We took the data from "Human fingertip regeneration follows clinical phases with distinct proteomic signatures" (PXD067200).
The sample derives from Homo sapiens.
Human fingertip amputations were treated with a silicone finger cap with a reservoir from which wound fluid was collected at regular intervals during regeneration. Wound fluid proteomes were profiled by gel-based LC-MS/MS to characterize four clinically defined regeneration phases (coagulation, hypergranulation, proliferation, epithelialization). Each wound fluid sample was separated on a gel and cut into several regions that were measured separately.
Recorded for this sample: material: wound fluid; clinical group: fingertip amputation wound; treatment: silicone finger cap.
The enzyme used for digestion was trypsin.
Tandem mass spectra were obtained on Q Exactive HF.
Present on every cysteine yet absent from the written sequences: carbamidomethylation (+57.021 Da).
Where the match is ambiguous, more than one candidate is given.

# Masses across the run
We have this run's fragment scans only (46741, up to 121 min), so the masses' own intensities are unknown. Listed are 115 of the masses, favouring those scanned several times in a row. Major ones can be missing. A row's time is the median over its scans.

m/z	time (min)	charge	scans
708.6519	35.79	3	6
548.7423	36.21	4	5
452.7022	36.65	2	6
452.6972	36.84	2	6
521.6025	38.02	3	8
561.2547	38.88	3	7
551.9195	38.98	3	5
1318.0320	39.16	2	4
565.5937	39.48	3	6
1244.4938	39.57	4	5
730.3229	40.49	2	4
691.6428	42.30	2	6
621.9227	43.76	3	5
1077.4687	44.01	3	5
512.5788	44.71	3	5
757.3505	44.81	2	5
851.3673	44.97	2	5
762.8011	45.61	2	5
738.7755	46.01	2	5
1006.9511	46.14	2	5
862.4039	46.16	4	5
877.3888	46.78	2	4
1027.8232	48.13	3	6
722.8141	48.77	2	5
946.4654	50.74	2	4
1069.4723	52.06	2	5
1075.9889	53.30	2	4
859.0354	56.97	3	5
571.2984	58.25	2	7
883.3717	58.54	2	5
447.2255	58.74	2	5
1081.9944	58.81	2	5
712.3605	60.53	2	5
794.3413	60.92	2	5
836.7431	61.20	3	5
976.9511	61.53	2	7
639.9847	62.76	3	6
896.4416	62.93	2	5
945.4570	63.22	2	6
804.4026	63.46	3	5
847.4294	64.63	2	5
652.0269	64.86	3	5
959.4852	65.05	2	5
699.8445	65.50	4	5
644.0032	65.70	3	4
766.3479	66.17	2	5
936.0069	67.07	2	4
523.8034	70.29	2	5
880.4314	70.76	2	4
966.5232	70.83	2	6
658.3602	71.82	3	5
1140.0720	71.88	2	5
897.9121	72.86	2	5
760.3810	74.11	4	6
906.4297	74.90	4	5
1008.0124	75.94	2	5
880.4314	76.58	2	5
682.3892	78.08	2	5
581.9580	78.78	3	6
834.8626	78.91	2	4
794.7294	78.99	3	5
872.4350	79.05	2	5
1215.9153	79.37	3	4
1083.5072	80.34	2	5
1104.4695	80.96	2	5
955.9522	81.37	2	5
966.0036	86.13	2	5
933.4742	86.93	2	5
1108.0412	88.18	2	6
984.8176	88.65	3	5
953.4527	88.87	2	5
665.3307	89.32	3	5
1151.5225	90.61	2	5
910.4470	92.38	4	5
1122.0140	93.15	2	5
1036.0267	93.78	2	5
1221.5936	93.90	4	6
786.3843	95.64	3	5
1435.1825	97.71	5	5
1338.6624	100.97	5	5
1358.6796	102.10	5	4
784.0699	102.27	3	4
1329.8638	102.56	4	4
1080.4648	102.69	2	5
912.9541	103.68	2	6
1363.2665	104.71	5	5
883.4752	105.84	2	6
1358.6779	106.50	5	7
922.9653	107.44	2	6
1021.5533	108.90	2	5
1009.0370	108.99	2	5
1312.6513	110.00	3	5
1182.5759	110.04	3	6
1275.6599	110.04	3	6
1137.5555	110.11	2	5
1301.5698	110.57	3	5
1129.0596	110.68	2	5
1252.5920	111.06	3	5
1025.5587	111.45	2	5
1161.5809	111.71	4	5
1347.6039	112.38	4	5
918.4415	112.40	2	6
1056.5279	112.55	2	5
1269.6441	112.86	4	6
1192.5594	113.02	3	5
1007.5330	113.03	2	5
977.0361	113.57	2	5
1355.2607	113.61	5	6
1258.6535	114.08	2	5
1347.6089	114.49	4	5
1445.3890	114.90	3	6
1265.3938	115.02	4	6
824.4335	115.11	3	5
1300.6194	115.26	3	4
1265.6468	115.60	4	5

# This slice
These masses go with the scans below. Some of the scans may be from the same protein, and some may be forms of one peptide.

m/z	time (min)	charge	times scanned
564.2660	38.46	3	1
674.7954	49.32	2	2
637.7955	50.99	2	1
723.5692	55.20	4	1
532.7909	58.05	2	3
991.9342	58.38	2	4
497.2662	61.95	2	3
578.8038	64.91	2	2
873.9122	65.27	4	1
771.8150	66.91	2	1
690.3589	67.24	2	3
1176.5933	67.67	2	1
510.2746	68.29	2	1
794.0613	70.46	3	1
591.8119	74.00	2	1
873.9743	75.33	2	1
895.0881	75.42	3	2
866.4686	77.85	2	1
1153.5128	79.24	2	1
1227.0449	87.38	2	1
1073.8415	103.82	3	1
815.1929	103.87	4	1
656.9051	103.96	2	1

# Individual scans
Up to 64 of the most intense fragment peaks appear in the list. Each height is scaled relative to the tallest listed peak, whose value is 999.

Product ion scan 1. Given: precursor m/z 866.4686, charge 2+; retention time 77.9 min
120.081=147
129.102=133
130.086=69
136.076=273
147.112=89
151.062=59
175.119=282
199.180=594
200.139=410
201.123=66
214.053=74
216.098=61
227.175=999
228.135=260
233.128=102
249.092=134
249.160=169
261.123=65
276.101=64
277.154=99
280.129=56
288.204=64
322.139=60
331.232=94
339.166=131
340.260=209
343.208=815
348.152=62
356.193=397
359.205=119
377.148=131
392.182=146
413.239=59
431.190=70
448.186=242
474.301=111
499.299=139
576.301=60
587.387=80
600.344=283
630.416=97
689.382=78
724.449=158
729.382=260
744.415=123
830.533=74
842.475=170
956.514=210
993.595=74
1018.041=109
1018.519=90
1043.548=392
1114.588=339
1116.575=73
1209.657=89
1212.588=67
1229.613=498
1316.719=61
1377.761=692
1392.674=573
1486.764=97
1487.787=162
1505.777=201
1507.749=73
Assignment: LLIYDASNR(+0.98)ATGIPAR
Est. probability: 0.90
Source protein: Immunoglobulin kappa variable 3-11 (IGKV3-11, P04433) (or a close relative)
Ions assigned: 136.076: imm. Y, 175.119: y1+, 199.180: a2+, 227.175: b2+, 249.160: internal-IY-CO, 277.154: internal-IY, 340.260: b3+, 343.208: y3+, 392.182: internal-IYD, 413.239: y8-NH3++, 600.344: b5-H2O+, 689.382: b6+, 842.475: y8+, 956.514: y9+, 1043.548: y10+, 1114.588: y11+, 1212.588: y12-NH3+, 1229.613: y12+, 1392.674: y13+, 1486.764: b14+, 1487.787: y14-H2O+, 1505.777: y14+

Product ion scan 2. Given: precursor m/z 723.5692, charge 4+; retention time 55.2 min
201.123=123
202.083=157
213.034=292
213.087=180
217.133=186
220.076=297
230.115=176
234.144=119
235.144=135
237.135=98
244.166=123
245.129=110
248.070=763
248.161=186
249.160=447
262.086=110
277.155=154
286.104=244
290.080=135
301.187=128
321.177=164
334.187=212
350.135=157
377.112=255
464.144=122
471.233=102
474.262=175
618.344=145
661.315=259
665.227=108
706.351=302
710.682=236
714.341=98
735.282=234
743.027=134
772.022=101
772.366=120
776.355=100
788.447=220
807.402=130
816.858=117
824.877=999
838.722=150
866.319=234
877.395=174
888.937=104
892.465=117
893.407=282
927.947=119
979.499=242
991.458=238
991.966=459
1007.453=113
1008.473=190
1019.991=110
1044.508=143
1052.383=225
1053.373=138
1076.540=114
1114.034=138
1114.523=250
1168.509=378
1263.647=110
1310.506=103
Assignment: SCESNSPFPVHPGTAECCTK(+42.01)EGLER
Est. probability: 0.35
Source protein: Vitamin D-binding protein (GC, P02774), if the peptide is right
Ions assigned: 220.076: a2+, 230.115: internal-GTA, 248.070: b2+, 334.187: internal-PVH, 377.112: b3+, 464.144: b4+, 474.262: y4+, 665.227: b6+, 743.027: y19+++, 772.022: y20+++, 816.858: y14-NH3++, 991.966: y17++, 1114.034: y19++

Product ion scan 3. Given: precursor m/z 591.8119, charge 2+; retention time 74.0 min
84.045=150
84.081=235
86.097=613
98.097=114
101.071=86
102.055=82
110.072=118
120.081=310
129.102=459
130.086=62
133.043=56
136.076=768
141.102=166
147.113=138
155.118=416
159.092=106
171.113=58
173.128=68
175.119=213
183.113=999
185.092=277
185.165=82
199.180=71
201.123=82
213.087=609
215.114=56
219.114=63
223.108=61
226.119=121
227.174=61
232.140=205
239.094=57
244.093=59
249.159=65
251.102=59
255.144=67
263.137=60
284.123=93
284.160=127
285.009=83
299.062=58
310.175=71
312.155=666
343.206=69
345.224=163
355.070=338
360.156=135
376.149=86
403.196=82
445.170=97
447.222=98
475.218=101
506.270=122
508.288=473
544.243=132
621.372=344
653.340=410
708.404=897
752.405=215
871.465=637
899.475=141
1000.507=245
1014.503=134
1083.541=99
Assignment: (+26.02)-VGEYSLYIGR
Est. probability: 0.85
Source protein: Serum amyloid P-component (APCS, P02743)
Ions assigned: 84.045: imm. E-H2O, 86.097: imm. L/I, 98.097: a1+, 102.055: imm. E, 136.076: imm. Y, 155.118: a2+, 171.113: internal-IG, 173.128: internal-SL-CO, 175.119: y1+, 183.113: b2+, 201.123: internal-SL, 215.114: y2-NH3+, 223.108: internal-YS-CO, 232.140: y2+, 251.102: internal-YS, 284.160: a3+, 312.155: b3+, 345.224: y3+, 447.222: a4+, 475.218: b4+, 508.288: y4+, 544.243: b5-H2O+, 621.372: y5+, 708.404: y6+, 871.465: y7+, 1000.507: y8+

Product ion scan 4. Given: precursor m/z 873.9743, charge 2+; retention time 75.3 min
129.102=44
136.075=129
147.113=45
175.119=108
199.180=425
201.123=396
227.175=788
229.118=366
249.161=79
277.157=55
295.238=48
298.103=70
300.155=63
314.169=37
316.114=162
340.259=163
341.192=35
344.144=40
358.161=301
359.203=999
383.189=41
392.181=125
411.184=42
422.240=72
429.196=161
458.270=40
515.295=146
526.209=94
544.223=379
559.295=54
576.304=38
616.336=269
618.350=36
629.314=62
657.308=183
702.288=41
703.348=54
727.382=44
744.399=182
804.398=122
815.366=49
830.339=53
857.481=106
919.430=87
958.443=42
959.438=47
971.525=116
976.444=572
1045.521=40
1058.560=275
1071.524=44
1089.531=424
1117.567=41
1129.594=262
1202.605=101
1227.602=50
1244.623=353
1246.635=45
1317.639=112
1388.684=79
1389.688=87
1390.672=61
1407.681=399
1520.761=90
Assignment: LLIYDASNRATGIP(+15.99)AR
Est. probability: 0.40
Source protein: Immunoglobulin kappa variable 3-11 (IGKV3-11, P04433) (or a close relative), if the peptide is right
Ions assigned: 136.075: imm. Y, 175.119: y1+, 199.180: a2+, 227.175: b2+, 340.259: b3+, 341.192: y3-H2O+, 359.203: y3+, 559.295: b10++, 618.350: b5+, 857.481: y8+, 971.525: y9+, 1058.560: y10+, 1129.594: y11+, 1227.602: y12-NH3+, 1244.623: y12+, 1389.688: y13-H2O+, 1390.672: y13-NH3+, 1407.681: y13+, 1520.761: y14+

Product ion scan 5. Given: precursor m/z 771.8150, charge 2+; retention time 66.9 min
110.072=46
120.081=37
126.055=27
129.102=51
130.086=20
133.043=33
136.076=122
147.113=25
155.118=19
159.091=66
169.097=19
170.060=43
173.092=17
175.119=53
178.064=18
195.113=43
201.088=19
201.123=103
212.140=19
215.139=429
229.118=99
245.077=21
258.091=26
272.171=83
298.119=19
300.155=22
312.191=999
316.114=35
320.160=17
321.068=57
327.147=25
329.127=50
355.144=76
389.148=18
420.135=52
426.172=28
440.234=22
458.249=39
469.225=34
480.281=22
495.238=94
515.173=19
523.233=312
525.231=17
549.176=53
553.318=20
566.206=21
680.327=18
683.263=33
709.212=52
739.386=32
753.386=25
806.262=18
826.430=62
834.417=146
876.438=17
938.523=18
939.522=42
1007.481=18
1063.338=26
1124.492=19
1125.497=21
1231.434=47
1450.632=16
Assignment: CCVECPPCPAPPV
Est. probability: 0.99
Source protein: Immunoglobulin heavy constant gamma 2 (IGHG2, P01859)
Ions assigned: 133.043: a1+, 169.097: internal-PA, 195.113: internal-PP, 201.123: internal-VE-CO, 215.139: y2+, 229.118: internal-VE, 258.091: internal-CP, 312.191: y3+, 321.068: b2+, 329.127: internal-CPA, 355.144: internal-CPP, 389.148: internal-CVE, 420.135: b3+, 480.281: y5+, 515.173: internal-CPPC, 523.233: internal-PPCPA, 549.176: b4+, 709.212: b5+, 806.262: b6+, 834.417: y8+, 1063.338: b8+, 1231.434: b10+

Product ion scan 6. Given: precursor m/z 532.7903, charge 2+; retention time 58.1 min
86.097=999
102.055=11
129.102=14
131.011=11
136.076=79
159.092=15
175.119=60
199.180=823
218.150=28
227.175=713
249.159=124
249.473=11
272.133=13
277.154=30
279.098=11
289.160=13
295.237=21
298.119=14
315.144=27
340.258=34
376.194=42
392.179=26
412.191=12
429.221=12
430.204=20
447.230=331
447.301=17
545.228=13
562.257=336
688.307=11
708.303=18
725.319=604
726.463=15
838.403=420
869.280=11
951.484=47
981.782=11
Relative to scan 1, this peptide measures about 667.36 Da lighter. The peaks in common include scan 1's b2+, b3+ and y1+. Shifted by that mass: scan 1's y9+ to 289.160 (y2+ here), y10+ to 376.194 (y3+ here), y11+ to 447.230 (y4+ here), y12+ to 562.257 (y5+ here), y13+ to 725.319 (y6+ here).
Assignment: LLIYDASNR
Est. probability: 0.99
Source protein: Immunoglobulin kappa variable 3-11 (IGKV3-11, P04433) (or a close relative)
Ions assigned: 86.097: imm. L/I, 136.076: imm. Y, 175.119: y1+, 199.180: a2+, 227.175: b2+, 249.159: internal-IY-CO, 272.133: y2-NH3+, 277.154: internal-IY, 279.098: internal-YD, 289.160: y2+, 340.258: b3+, 376.194: y3+, 392.179: internal-IYD, 429.221: y4-H2O+, 430.204: y4-NH3+, 447.230: y4+, 545.228: y5-NH3+, 562.257: y5+, 725.319: y6+, 838.403: y7+, 951.484: y8+

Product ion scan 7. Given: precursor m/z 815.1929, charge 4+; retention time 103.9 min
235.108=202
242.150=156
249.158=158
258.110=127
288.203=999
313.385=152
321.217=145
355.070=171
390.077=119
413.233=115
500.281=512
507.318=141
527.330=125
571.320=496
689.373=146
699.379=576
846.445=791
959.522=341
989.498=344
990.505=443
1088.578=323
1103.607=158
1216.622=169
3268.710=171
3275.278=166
Assignment: LYLKHQM(+15.99)DLVATLSQLGLQELFQAPDLR as its M+1 isotope
Est. probability: 0.85
Runners-up: LYLKH(+15.99)QMDLVATLSQLGLQELFQAPDLR as its M+1 isotope - 0.05
Same sequence; the site is what is uncertain.
Source protein: Alpha-2-antiplasmin (SERPINF2, P08697)
Ions assigned (first sequence): 242.150: internal-QL, 249.158: a2+, 258.110: internal-QE, 288.203: y2+, 500.281: y4+, 571.320: y5+, 699.379: y6+, 846.445: y7+, 959.522: y8+, 990.505: b26+++, 1088.578: y9+, 1216.622: y10+

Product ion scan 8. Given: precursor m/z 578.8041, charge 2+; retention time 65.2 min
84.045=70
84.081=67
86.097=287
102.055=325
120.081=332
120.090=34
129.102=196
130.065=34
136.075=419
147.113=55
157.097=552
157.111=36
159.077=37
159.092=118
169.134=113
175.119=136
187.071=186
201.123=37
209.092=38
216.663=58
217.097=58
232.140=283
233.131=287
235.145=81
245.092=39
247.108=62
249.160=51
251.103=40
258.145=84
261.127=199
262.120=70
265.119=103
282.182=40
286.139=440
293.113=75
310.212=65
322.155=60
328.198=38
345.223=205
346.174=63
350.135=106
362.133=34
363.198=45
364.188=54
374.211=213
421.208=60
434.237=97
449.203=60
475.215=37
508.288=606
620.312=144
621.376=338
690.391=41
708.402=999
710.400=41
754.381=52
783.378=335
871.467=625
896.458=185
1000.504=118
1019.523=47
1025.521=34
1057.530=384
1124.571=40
Against scan 3, this peptide measures about 26.02 Da lighter. Shared peaks include scan 3's y1+, y2+, y3+, y4+, y5+, y6+, y7+ and y8+. Moved by the same mass: scan 3's b2+ to 157.097, b3+ to 286.139, b4+ to 449.203.
Assignment: VGEYSLYIGR
Est. probability: 0.99
Source protein: Serum amyloid P-component (APCS, P02743)
Ions assigned: 84.045: imm. E-H2O, 86.097: imm. L/I, 102.055: imm. E, 129.102: a2+, 136.075: imm. Y, 157.097: b2+, 159.077: internal-GE-CO, 175.119: y1+, 187.071: internal-GE, 201.123: internal-SL, 232.140: y2+, 251.103: internal-YS, 258.145: a3+, 265.119: internal-EY-CO, 286.139: b3+, 293.113: internal-EY, 328.198: y3-NH3+, 345.223: y3+, 346.174: internal-YSL-H2O, 350.135: internal-GEY, 364.188: internal-YSL, 421.208: a4+, 449.203: b4+, 508.288: y4+, 621.376: y5+, 690.391: y6-H2O+, 708.402: y6+, 871.467: y7+, 1000.504: y8+, 1057.530: y9+

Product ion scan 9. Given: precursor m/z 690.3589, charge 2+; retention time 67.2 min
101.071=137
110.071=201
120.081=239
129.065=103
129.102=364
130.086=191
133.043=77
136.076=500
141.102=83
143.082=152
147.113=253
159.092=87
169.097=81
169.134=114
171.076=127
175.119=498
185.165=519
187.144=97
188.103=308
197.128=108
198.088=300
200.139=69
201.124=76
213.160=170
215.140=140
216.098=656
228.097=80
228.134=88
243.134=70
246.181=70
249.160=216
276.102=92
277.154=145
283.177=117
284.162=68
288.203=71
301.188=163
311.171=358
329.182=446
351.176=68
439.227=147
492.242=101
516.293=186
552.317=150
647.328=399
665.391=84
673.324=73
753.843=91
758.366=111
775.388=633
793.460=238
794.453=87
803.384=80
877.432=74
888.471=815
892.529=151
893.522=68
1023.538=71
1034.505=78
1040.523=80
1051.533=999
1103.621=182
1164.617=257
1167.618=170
Assignment: NTLYLQMNNLR
Est. probability: 0.99
Source protein: Probable non-functional immunoglobulin heavy variable 3-38 (IGHV3-38, A0A0C4DH36)
Ions assigned: 101.071: imm. Q, 136.076: imm. Y, 175.119: y1+, 187.144: internal-TL-CO, 188.103: a2+, 197.128: internal-TL-H2O, 198.088: b2-H2O+, 200.139: internal-NL-CO, 215.140: internal-TL, 216.098: b2+, 228.134: internal-NL, 249.160: internal-LY-CO, 277.154: internal-LY, 288.203: y2+, 301.188: a3+, 311.171: b3-H2O+, 329.182: b3+, 492.242: b4+, 516.293: y4+, 647.328: y5+, 758.366: y6-NH3+, 775.388: y6+, 888.471: y7+, 1034.505: y8-NH3+, 1051.533: y8+, 1164.617: y9+
Looks chimeric with: IVGAM(+15.99)VQIITYR, charge 2, m/z 690.39; its peaks: 213.160: b2+, 439.227: y3+, 552.317: y4+, 793.460: y6+, 892.529: y7+, 1167.618: y10+

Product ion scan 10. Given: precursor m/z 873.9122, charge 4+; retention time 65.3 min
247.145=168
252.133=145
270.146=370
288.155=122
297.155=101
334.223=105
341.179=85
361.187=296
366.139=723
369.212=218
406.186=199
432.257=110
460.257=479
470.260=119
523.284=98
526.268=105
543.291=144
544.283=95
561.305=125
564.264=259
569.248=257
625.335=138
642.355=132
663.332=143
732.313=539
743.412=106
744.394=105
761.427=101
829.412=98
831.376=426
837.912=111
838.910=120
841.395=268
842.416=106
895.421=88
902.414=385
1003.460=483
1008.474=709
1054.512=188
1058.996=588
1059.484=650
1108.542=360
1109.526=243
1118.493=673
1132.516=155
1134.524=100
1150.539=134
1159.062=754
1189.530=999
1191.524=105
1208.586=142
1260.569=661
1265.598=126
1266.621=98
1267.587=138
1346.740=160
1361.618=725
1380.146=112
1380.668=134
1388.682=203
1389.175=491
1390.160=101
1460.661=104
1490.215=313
Assignment: VTITADESTSTAYMELSSLRSEDTAVYYCAR as its M+2 isotope
Est. probability: 0.80
Runners-up: ATLTVDKSSSATYM(+15.99)ELRSLTSEDSAVYYCAR as its M+1 isotope - 0.10
More than one peptide fits the precursor and some of the fragments.
Source protein: Immunoglobulin heavy variable 1-69D (IGHV1-69D, A0A0B4J2H0), if the peptide is right
Ions assigned (first sequence): 406.186: y3+, 564.264: y14+++, 569.248: y4+, 732.313: y5+, 831.376: y6+, 902.414: y7+, 1003.460: y8+, 1118.493: y9+, 1380.146: b26++

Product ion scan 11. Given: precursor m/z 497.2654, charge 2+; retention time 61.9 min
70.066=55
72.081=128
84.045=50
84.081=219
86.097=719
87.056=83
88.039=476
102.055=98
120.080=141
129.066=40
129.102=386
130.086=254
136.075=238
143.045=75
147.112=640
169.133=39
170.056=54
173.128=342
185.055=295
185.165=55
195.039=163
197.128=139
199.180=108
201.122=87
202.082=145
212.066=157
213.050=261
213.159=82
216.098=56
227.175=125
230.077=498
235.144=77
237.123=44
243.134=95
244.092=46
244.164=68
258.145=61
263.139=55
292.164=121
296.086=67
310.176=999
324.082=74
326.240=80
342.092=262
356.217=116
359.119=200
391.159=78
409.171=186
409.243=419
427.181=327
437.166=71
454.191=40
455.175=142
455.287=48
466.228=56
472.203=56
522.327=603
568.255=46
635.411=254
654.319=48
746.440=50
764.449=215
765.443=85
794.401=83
Assignment: DNELLVYK
Est. probability: 0.99
Source protein: Serum amyloid P-component (APCS, P02743)
Ions assigned: 72.081: imm. V, 84.045: imm. E-H2O, 84.081: imm. K-NH3, 86.097: imm. L/I, 87.056: imm. N, 88.039: a1+, 102.055: imm. E, 129.102: y1-H2O+, 130.086: y1-NH3+, 136.075: imm. Y, 147.112: y1+, 185.165: internal-LV-CO, 199.180: internal-LL-CO, 202.082: a2+, 212.066: b2-H2O+, 213.050: b2-NH3+, 213.159: internal-LV, 216.098: internal-NE-CO, 227.175: internal-LL, 230.077: b2+, 235.144: internal-VY-CO, 243.134: internal-EL, 244.092: internal-NE, 263.139: internal-VY, 292.164: y2-H2O+, 310.176: y2+, 326.240: internal-LLV, 342.092: b3-NH3+, 356.217: internal-ELL, 359.119: b3+, 409.243: y3+, 454.191: b4-H2O+, 455.175: b4-NH3+, 455.287: internal-ELLV, 472.203: b4+, 522.327: y4+, 568.255: b5-NH3+, 635.411: y5+, 746.440: y6-H2O+, 764.449: y6+

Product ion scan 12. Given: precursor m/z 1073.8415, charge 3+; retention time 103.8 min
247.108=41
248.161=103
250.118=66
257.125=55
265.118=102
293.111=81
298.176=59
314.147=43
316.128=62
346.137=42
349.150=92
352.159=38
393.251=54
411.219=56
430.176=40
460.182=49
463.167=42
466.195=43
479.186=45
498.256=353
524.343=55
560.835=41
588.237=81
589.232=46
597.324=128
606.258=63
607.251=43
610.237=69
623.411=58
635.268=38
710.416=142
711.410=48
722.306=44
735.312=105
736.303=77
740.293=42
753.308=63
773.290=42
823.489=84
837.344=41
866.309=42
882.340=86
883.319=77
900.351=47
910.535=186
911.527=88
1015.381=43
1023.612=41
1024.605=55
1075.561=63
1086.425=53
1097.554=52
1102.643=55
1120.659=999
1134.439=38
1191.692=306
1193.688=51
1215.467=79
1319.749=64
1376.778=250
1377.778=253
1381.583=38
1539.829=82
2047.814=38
Assignment: EYANQFM(+15.99)WEYSTNYGQAPLSLLVSYTK
Est. probability: 0.99
Source protein: Vitamin D-binding protein (GC, P02774)
Ions assigned: 248.161: y2+, 257.125: internal-GQA, 265.118: a2+, 293.111: b2+, 298.176: internal-PLS, 314.147: internal-ANQ, 316.128: internal-WE, 346.137: b3-H2O+, 349.150: internal-YAN, 411.219: y3+, 460.182: b4-H2O+, 463.167: internal-M(+15.99)WE, 466.195: internal-YSTN, 498.256: y4+, 524.343: internal-PLSLL, 560.835: y10++, 588.237: b5-H2O+, 589.232: b5-NH3+, 597.324: y5+, 606.258: b5+, 623.411: internal-PLSLLV, 710.416: y6+, 735.312: b6-H2O+, 736.303: b6-NH3+, 753.308: b6+, 823.489: y7+, 882.340: b7-H2O+, 883.319: b7-NH3+, 900.351: b7+, 910.535: y8+, 1023.612: y9+, 1086.425: b8+, 1102.643: y10-H2O+, 1120.659: y10+, 1191.692: y11+, 1215.467: b9+, 1319.749: y12+, 1376.778: y13+, 1377.778: y13+ M+1, 1539.829: y14+

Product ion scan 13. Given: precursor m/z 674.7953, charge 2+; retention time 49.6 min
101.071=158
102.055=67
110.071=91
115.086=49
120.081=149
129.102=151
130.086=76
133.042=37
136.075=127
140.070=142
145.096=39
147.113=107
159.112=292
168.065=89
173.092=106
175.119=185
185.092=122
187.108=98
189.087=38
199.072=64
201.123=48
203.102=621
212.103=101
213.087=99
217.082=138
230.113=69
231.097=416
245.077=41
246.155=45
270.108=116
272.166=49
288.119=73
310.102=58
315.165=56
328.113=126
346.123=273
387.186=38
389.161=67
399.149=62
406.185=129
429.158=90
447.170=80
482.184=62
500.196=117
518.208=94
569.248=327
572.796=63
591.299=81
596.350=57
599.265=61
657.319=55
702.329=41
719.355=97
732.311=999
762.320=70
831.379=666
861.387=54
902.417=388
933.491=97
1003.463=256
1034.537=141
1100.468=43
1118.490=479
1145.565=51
Assignment: TEDTAVYYCAR
Est. probability: 0.99
Source protein: Immunoglobulin heavy variable 3-72 (IGHV3-72, A0A0B4J1Y9)
Ions assigned: 102.055: imm. E, 133.042: imm. C(cam), 136.075: imm. Y, 145.096: internal-TA-CO, 173.092: internal-TA, 175.119: y1+, 189.087: internal-DT-CO, 199.072: internal-DT-H2O, 203.102: a2+, 213.087: b2-H2O+, 217.082: internal-DT, 231.097: b2+, 245.077: internal-ED, 246.155: y2+, 270.108: internal-DTA-H2O, 288.119: internal-DTA, 328.113: b3-H2O+, 346.123: b3+, 387.186: internal-DTAV, 389.161: y3-NH3+, 406.185: y3+, 429.158: b4-H2O+, 447.170: b4+, 500.196: b5-H2O+, 518.208: b5+, 569.248: y4+, 599.265: b6-H2O+, 732.311: y5+, 831.379: y6+, 902.417: y7+, 1003.463: y8+, 1118.490: y9+

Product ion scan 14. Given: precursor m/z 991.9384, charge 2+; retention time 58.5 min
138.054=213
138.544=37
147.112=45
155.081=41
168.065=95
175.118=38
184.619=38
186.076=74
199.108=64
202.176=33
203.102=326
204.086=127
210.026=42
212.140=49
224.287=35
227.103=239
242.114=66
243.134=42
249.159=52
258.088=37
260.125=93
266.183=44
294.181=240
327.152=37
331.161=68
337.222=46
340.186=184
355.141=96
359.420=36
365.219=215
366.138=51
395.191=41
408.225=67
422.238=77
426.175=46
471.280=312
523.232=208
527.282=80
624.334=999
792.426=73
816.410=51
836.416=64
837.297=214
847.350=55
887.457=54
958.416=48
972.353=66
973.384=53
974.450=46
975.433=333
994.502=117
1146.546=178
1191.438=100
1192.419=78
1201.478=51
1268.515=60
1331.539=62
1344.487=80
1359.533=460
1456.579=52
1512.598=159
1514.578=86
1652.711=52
Assignment: KCCVECPPCPAPPVAGPS
Est. probability: 0.90
Source protein: Immunoglobulin heavy constant gamma 2 (IGHG2, P01859)
Ions assigned: 203.102: y2+, 242.114: y3-H2O+, 260.125: y3+, 294.181: internal-PPV, 331.161: y4+, 355.141: internal-CPP, 365.219: internal-APPV, 422.238: internal-PPVAG, 523.232: internal-PPCPA, 527.282: y6+, 624.334: y7+, 792.426: y9+, 837.297: b6+, 1146.546: y12+, 1191.438: b9+, 1331.539: a11+, 1359.533: b11+, 1456.579: b12+, 1652.711: b14+

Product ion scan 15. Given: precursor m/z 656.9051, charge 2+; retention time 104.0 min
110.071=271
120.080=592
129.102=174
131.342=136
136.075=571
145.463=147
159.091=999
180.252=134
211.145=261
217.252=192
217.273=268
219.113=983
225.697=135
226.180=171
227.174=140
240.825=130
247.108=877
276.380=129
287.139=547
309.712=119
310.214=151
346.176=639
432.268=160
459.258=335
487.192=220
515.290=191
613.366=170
Assignment: (+26.02)-GYVIIKPLVWV
Est. probability: 0.40
Source protein: Serum amyloid P-component (APCS, P02743), if the peptide is right
Ions assigned: 136.075: imm. Y, 159.091: imm. W, 211.145: internal-PL, 219.113: a2+, 227.174: internal-II, 247.108: b2+, 310.214: internal-PLV, 346.176: b3+, 459.258: b4+, 613.366: y5+

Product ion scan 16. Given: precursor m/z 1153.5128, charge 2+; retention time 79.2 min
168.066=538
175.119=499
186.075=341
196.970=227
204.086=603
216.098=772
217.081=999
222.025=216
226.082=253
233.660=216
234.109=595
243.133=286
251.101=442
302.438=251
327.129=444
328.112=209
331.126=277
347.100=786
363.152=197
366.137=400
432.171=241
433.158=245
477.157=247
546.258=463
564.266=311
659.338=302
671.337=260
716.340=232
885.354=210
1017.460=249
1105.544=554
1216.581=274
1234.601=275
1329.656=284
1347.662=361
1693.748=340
Assignment: ELSSFIDKGQELCADYSENT
Est. probability: 0.90
Source protein: Vitamin D-binding protein (GC, P02774)
Ions assigned: 216.098: y2-H2O+, 217.081: y2-NH3+, 234.109: y2+, 243.133: b2+, 251.101: internal-YS, 331.126: internal-SEN, 347.100: internal-CAD, 363.152: y3+, 432.171: y4-H2O+, 433.158: y4-NH3+, 546.258: b5-H2O+, 564.266: b5+, 659.338: b6-H2O+, 1105.544: b10+, 1216.581: b11-H2O+, 1234.601: b11+, 1329.656: b12-H2O+, 1347.662: b12+, 1693.748: b15+

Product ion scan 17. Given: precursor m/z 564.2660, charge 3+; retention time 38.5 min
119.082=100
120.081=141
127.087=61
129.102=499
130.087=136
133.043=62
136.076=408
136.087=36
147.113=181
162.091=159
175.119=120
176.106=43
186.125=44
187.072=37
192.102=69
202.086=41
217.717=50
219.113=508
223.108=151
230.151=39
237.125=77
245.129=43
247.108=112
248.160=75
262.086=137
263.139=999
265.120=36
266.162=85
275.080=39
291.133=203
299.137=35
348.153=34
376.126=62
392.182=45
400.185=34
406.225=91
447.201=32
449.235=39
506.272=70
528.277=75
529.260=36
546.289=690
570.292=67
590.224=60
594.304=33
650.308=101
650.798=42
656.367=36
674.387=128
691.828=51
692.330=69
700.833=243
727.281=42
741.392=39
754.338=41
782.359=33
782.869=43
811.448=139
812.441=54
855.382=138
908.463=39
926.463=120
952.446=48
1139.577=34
Assignment: (+26.02)-TYTCNVDHKPSNTK
Est. probability: 0.85
Source protein: Immunoglobulin heavy constant gamma 2 (IGHG2, P01859) (or a close relative)
Ions assigned: 129.102: y1-H2O+, 130.087: y1-NH3+, 133.043: imm. C(cam), 136.076: imm. Y, 147.113: y1+, 230.151: y2-H2O+, 237.125: internal-YT-CO, 247.108: internal-YT-H2O, 248.160: y2+, 262.086: internal-TC, 263.139: a2+, 265.120: internal-YT, 266.162: internal-HK, 275.080: internal-CN, 291.133: b2+, 299.137: internal-PSN, 376.126: internal-TCN, 392.182: b3+, 400.185: internal-PSNT, 406.225: y7++, 449.235: y4+, 528.277: y5-H2O+, 529.260: y5-NH3+, 546.289: y5+, 570.292: y10++, 650.308: y11++, 656.367: y6-H2O+, 674.387: y6+, 691.828: y12-H2O++, 692.330: y12-H2O++ M+1, 700.833: y12++, 782.359: y13++, 811.448: y7+, 908.463: y8-H2O+, 926.463: y8+, 1139.577: y10+

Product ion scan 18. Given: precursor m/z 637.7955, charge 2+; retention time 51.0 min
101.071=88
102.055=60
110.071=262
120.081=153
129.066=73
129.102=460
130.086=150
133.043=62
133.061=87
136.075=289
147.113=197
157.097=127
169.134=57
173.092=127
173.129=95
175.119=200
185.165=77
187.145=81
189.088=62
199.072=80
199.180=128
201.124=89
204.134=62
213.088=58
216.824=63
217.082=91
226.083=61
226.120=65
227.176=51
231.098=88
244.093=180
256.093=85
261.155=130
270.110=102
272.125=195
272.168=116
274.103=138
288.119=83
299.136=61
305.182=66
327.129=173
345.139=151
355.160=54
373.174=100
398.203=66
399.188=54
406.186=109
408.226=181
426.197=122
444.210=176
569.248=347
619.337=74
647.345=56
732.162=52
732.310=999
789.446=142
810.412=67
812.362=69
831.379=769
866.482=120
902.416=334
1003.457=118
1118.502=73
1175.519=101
Assignment: AE(+14.02)GTAVYYCAR
Est. probability: 0.85
Source protein: Probable non-functional immunoglobulin heavy variable 3-38 (IGHV3-38, A0A0C4DH36)
Ions assigned: 133.043: imm. C(cam), 136.075: imm. Y, 173.092: internal-TA, 175.119: y1+, 272.125: b3+, 355.160: b4-H2O+, 373.174: b4+, 406.186: y3+, 426.197: b5-H2O+, 444.210: b5+, 569.248: y4+, 732.310: y5+, 831.379: y6+, 902.416: y7+, 1003.457: y8+

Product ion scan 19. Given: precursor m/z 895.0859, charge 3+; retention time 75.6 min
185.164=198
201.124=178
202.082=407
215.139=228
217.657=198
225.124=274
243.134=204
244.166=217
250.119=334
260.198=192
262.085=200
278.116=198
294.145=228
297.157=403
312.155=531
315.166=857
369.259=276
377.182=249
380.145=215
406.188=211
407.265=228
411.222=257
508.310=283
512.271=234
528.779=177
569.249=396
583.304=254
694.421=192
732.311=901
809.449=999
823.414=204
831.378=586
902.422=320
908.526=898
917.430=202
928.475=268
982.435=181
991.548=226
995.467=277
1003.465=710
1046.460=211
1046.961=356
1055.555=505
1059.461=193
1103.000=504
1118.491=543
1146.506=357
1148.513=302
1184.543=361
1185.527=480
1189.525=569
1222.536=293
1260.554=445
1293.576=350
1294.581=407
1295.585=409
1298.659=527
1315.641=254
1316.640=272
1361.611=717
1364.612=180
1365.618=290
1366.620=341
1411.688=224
Assignment: unassigned

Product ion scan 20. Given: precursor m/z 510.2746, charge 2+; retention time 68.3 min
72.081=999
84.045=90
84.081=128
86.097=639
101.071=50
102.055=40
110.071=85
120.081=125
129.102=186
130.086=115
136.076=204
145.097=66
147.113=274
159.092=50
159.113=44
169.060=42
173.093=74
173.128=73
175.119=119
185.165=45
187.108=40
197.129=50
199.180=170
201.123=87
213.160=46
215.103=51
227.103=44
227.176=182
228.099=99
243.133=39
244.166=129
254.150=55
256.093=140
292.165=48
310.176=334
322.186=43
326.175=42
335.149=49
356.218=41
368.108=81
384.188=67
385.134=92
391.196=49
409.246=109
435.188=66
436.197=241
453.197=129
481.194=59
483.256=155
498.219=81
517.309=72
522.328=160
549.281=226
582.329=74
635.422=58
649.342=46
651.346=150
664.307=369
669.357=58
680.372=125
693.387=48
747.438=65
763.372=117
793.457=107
Compared with scan 11, this peptide measures about 26.02 Da heavier. The peaks in common include scan 11's y1+, y2+, y3+ and y4+. Shifted by that mass: that scan's b2+ to 256.093, b3+ to 385.134, b4+ to 498.219.
Assignment: (+26.02)-DNELLVYK
Est. probability: 0.85
Source protein: Serum amyloid P-component (APCS, P02743)
Ions assigned: 72.081: imm. V, 84.045: imm. E-H2O, 84.081: imm. K-NH3, 86.097: imm. L/I, 102.055: imm. E, 129.102: y1-H2O+, 130.086: y1-NH3+, 136.076: imm. Y, 147.113: y1+, 185.165: internal-LV-CO, 199.180: internal-LL-CO, 213.160: internal-LV, 227.176: internal-LL, 228.099: a2+, 243.133: internal-EL, 256.093: b2+, 292.165: y2-H2O+, 310.176: y2+, 356.218: internal-ELL, 368.108: b3-NH3+, 385.134: b3+, 409.246: y3+, 481.194: b4-NH3+, 498.219: b4+, 522.328: y4+, 747.438: y6-NH3+

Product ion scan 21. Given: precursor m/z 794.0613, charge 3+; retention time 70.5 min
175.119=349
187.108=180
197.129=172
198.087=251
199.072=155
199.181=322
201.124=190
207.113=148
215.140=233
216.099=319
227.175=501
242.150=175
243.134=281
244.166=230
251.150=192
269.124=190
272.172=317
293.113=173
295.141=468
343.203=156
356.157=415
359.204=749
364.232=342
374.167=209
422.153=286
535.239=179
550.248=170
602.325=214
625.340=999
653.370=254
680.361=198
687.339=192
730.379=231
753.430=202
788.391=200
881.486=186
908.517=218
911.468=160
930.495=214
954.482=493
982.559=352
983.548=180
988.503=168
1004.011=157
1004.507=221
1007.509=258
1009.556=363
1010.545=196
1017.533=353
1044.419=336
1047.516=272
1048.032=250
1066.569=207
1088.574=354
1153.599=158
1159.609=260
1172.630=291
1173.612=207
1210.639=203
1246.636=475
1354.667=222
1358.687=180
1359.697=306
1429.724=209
Assignment: ASQSVS(+27.99)SYLAWYQQKPGQAPR
Est. probability: 0.45
Runners-up: ASQSVSS(+27.99)YLAWYQQKPGQAPR - 0.45
Same sequence; the site is what is uncertain.
Source protein: Immunoglobulin kappa variable 3-11 (IGKV3-11, P04433) (or a close relative)
Ions assigned (first sequence): 175.119: y1+, 269.124: b3-H2O+, 272.172: y2+, 343.203: y3+, 356.157: b4-H2O+, 374.167: b4+, 625.340: y6+, 753.430: y7+, 788.391: precursor-NH3+++, 881.486: y8+, 954.482: y16++, 1004.011: y17++, 1004.507: y17++ M+1, 1009.556: y9+, 1047.516: y18++, 1172.630: y10+, 1358.687: y11+, 1429.724: y12+

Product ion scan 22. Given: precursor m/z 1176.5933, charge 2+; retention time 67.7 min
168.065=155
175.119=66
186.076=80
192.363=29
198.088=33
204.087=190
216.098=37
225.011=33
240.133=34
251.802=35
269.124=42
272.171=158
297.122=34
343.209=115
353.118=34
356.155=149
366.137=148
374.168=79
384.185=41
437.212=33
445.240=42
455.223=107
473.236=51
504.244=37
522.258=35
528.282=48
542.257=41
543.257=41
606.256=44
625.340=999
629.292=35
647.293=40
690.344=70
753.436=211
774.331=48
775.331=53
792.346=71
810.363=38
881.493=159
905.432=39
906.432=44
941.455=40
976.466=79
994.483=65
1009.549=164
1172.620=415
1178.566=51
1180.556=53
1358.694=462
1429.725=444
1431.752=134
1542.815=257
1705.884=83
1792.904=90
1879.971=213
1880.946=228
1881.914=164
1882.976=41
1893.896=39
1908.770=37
Assignment: ASQSVSSYLAWYQQKPGQAPR
Est. probability: 0.99
Source protein: Immunoglobulin kappa variable 3-11 (IGKV3-11, P04433) (or a close relative)
Ions assigned: 175.119: y1+, 198.088: internal-SQ-H2O, 216.098: internal-SQ, 269.124: b3-H2O+, 272.171: y2+, 343.209: y3+, 356.155: b4-H2O+, 374.168: b4+, 445.240: a5+, 455.223: b5-H2O+, 473.236: b5+, 528.282: y5+, 542.257: b6-H2O+, 625.340: y6+, 629.292: b7-H2O+, 647.293: b7+, 753.436: y7+, 792.346: b8-H2O+, 810.363: b8+, 881.493: y8+, 905.432: b9-H2O+, 906.432: b9-NH3+, 941.455: b17++, 976.466: b10-H2O+, 994.483: b10+, 1009.549: y9+, 1172.620: y10+, 1180.556: b11+, 1358.694: y11+, 1429.725: y12+, 1542.815: y13+, 1705.884: y14+, 1792.904: y15+, 1879.971: y16+, 1881.914: b17+

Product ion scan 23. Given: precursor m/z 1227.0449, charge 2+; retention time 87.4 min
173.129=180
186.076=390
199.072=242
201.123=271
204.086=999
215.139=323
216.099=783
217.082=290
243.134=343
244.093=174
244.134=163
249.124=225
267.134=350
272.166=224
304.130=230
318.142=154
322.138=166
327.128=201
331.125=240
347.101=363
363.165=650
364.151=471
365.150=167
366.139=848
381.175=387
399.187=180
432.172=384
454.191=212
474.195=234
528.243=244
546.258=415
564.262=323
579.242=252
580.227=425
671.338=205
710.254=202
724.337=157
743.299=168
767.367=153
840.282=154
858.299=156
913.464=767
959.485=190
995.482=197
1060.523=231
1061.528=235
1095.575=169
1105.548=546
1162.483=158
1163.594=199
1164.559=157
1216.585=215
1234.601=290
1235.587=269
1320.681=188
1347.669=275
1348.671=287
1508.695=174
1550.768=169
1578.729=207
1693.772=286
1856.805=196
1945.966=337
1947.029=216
Relative to scan 16, this peptide measures about 147.06 Da heavier. Shared peaks include scan 16's b2+, b5+, b10+, b11+, b12+ and b15+. Shifted by that mass: scan 16's y2+ to 381.175 (y3+ here).
Assignment: ELSSFIDKGQELCADYSENTF
Est. probability: 0.99
Source protein: Vitamin D-binding protein (GC, P02774)
Ions assigned: 215.139: a2+, 243.134: b2+, 249.124: y2-H2O+, 267.134: y2+, 304.130: internal-SSF-H2O, 322.138: internal-SSF, 331.125: internal-SEN, 347.101: internal-CAD, 363.165: y3-H2O+, 364.151: y3-NH3+, 381.175: y3+, 399.187: b4-H2O+, 432.172: internal-SENT, 546.258: b5-H2O+, 564.262: b5+, 579.242: y5-H2O+, 580.227: y5-NH3+, 743.299: y6-NH3+, 858.299: y7-NH3+, 959.485: b9-H2O+, 1105.548: b10+, 1216.585: b11-H2O+, 1234.601: b11+, 1347.669: b12+, 1348.671: b12+ M+1, 1578.729: b14+, 1693.772: b15+, 1856.805: b16+

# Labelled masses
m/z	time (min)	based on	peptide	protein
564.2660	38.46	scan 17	(+26.02)-TYTCNVDHKPSNTK	IGHG2 (or a close relative)
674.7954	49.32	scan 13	TEDTAVYYCAR	IGHV3-72
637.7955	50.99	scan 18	AE(+14.02)GTAVYYCAR	IGHV3-38
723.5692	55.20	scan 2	SCESNSPFPVHPGTAECCTK(+42.01)EGLER (only a guess)	GC, if the peptide is right
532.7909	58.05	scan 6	LLIYDASNR	IGKV3-11 (or a close relative)
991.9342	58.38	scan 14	KCCVECPPCPAPPVAGPS	IGHG2
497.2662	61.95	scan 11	DNELLVYK	APCS
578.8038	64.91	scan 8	VGEYSLYIGR	APCS
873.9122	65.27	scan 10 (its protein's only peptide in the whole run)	VTITADESTSTAYMELSSLRSEDTAVYYCAR as its M+2 isotope (uncertain)	IGHV1-69D, if the peptide is right (rests on one peptide)
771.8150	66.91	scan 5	CCVECPPCPAPPV	IGHG2
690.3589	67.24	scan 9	NTLYLQMNNLR	IGHV3-38
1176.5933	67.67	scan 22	ASQSVSSYLAWYQQKPGQAPR	IGKV3-11 (or a close relative)
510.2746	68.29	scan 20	(+26.02)-DNELLVYK	APCS
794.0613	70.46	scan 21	ASQSVS(+27.99)SYLAWYQQKPGQAPR (site uncertain)	IGKV3-11 (or a close relative)
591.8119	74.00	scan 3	(+26.02)-VGEYSLYIGR	APCS
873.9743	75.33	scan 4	LLIYDASNRATGIP(+15.99)AR (only a guess)	IGKV3-11 (or a close relative), if the peptide is right
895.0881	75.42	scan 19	no label	-
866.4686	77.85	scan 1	LLIYDASNR(+0.98)ATGIPAR	IGKV3-11 (or a close relative)
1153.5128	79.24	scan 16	ELSSFIDKGQELCADYSENT	GC
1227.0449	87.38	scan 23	ELSSFIDKGQELCADYSENTF	GC
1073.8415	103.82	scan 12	EYANQFM(+15.99)WEYSTNYGQAPLSLLVSYTK	GC
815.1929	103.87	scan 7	LYLKHQM(+15.99)DLVATLSQLGLQELFQAPDLR as its M+1 isotope (site uncertain)	SERPINF2
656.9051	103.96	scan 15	(+26.02)-GYVIIKPLVWV (only a guess)	APCS, if the peptide is right

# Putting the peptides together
- Scans 1, 6, 21 and 22: 3 peptides of Immunoglobulin kappa variable 3-11 (IGKV3-11, P04433). These scans cover residues 45-81 of its 115 residues. Each could also come from a close relative. Scan 4 may belong here too.
- Scans 3, 8, 11 and 20: 2 peptides of Serum amyloid P-component (APCS, P02743). These scans cover residues 77-84 and 87-96 of its 223 residues. Scan 15 may belong here too.
- Scans 5, 14 and 17: 3 peptides of Immunoglobulin heavy constant gamma 2 (IGHG2, P01859). These scans cover residues 80-93 and 101-118 of its 395 residues. 1 of the peptides could also come from a close relative.
- Scans 9 and 18: 2 peptides of Probable non-functional immunoglobulin heavy variable 3-38 (IGHV3-38, A0A0C4DH36). These scans cover residues 94-115 of its 116 residues.
- Scans 12, 16 and 23: 3 peptides of Vitamin D-binding protein (GC, P02774). These scans cover residues 154-180 and 395-415 of its 474 residues. Scan 2 may belong here too.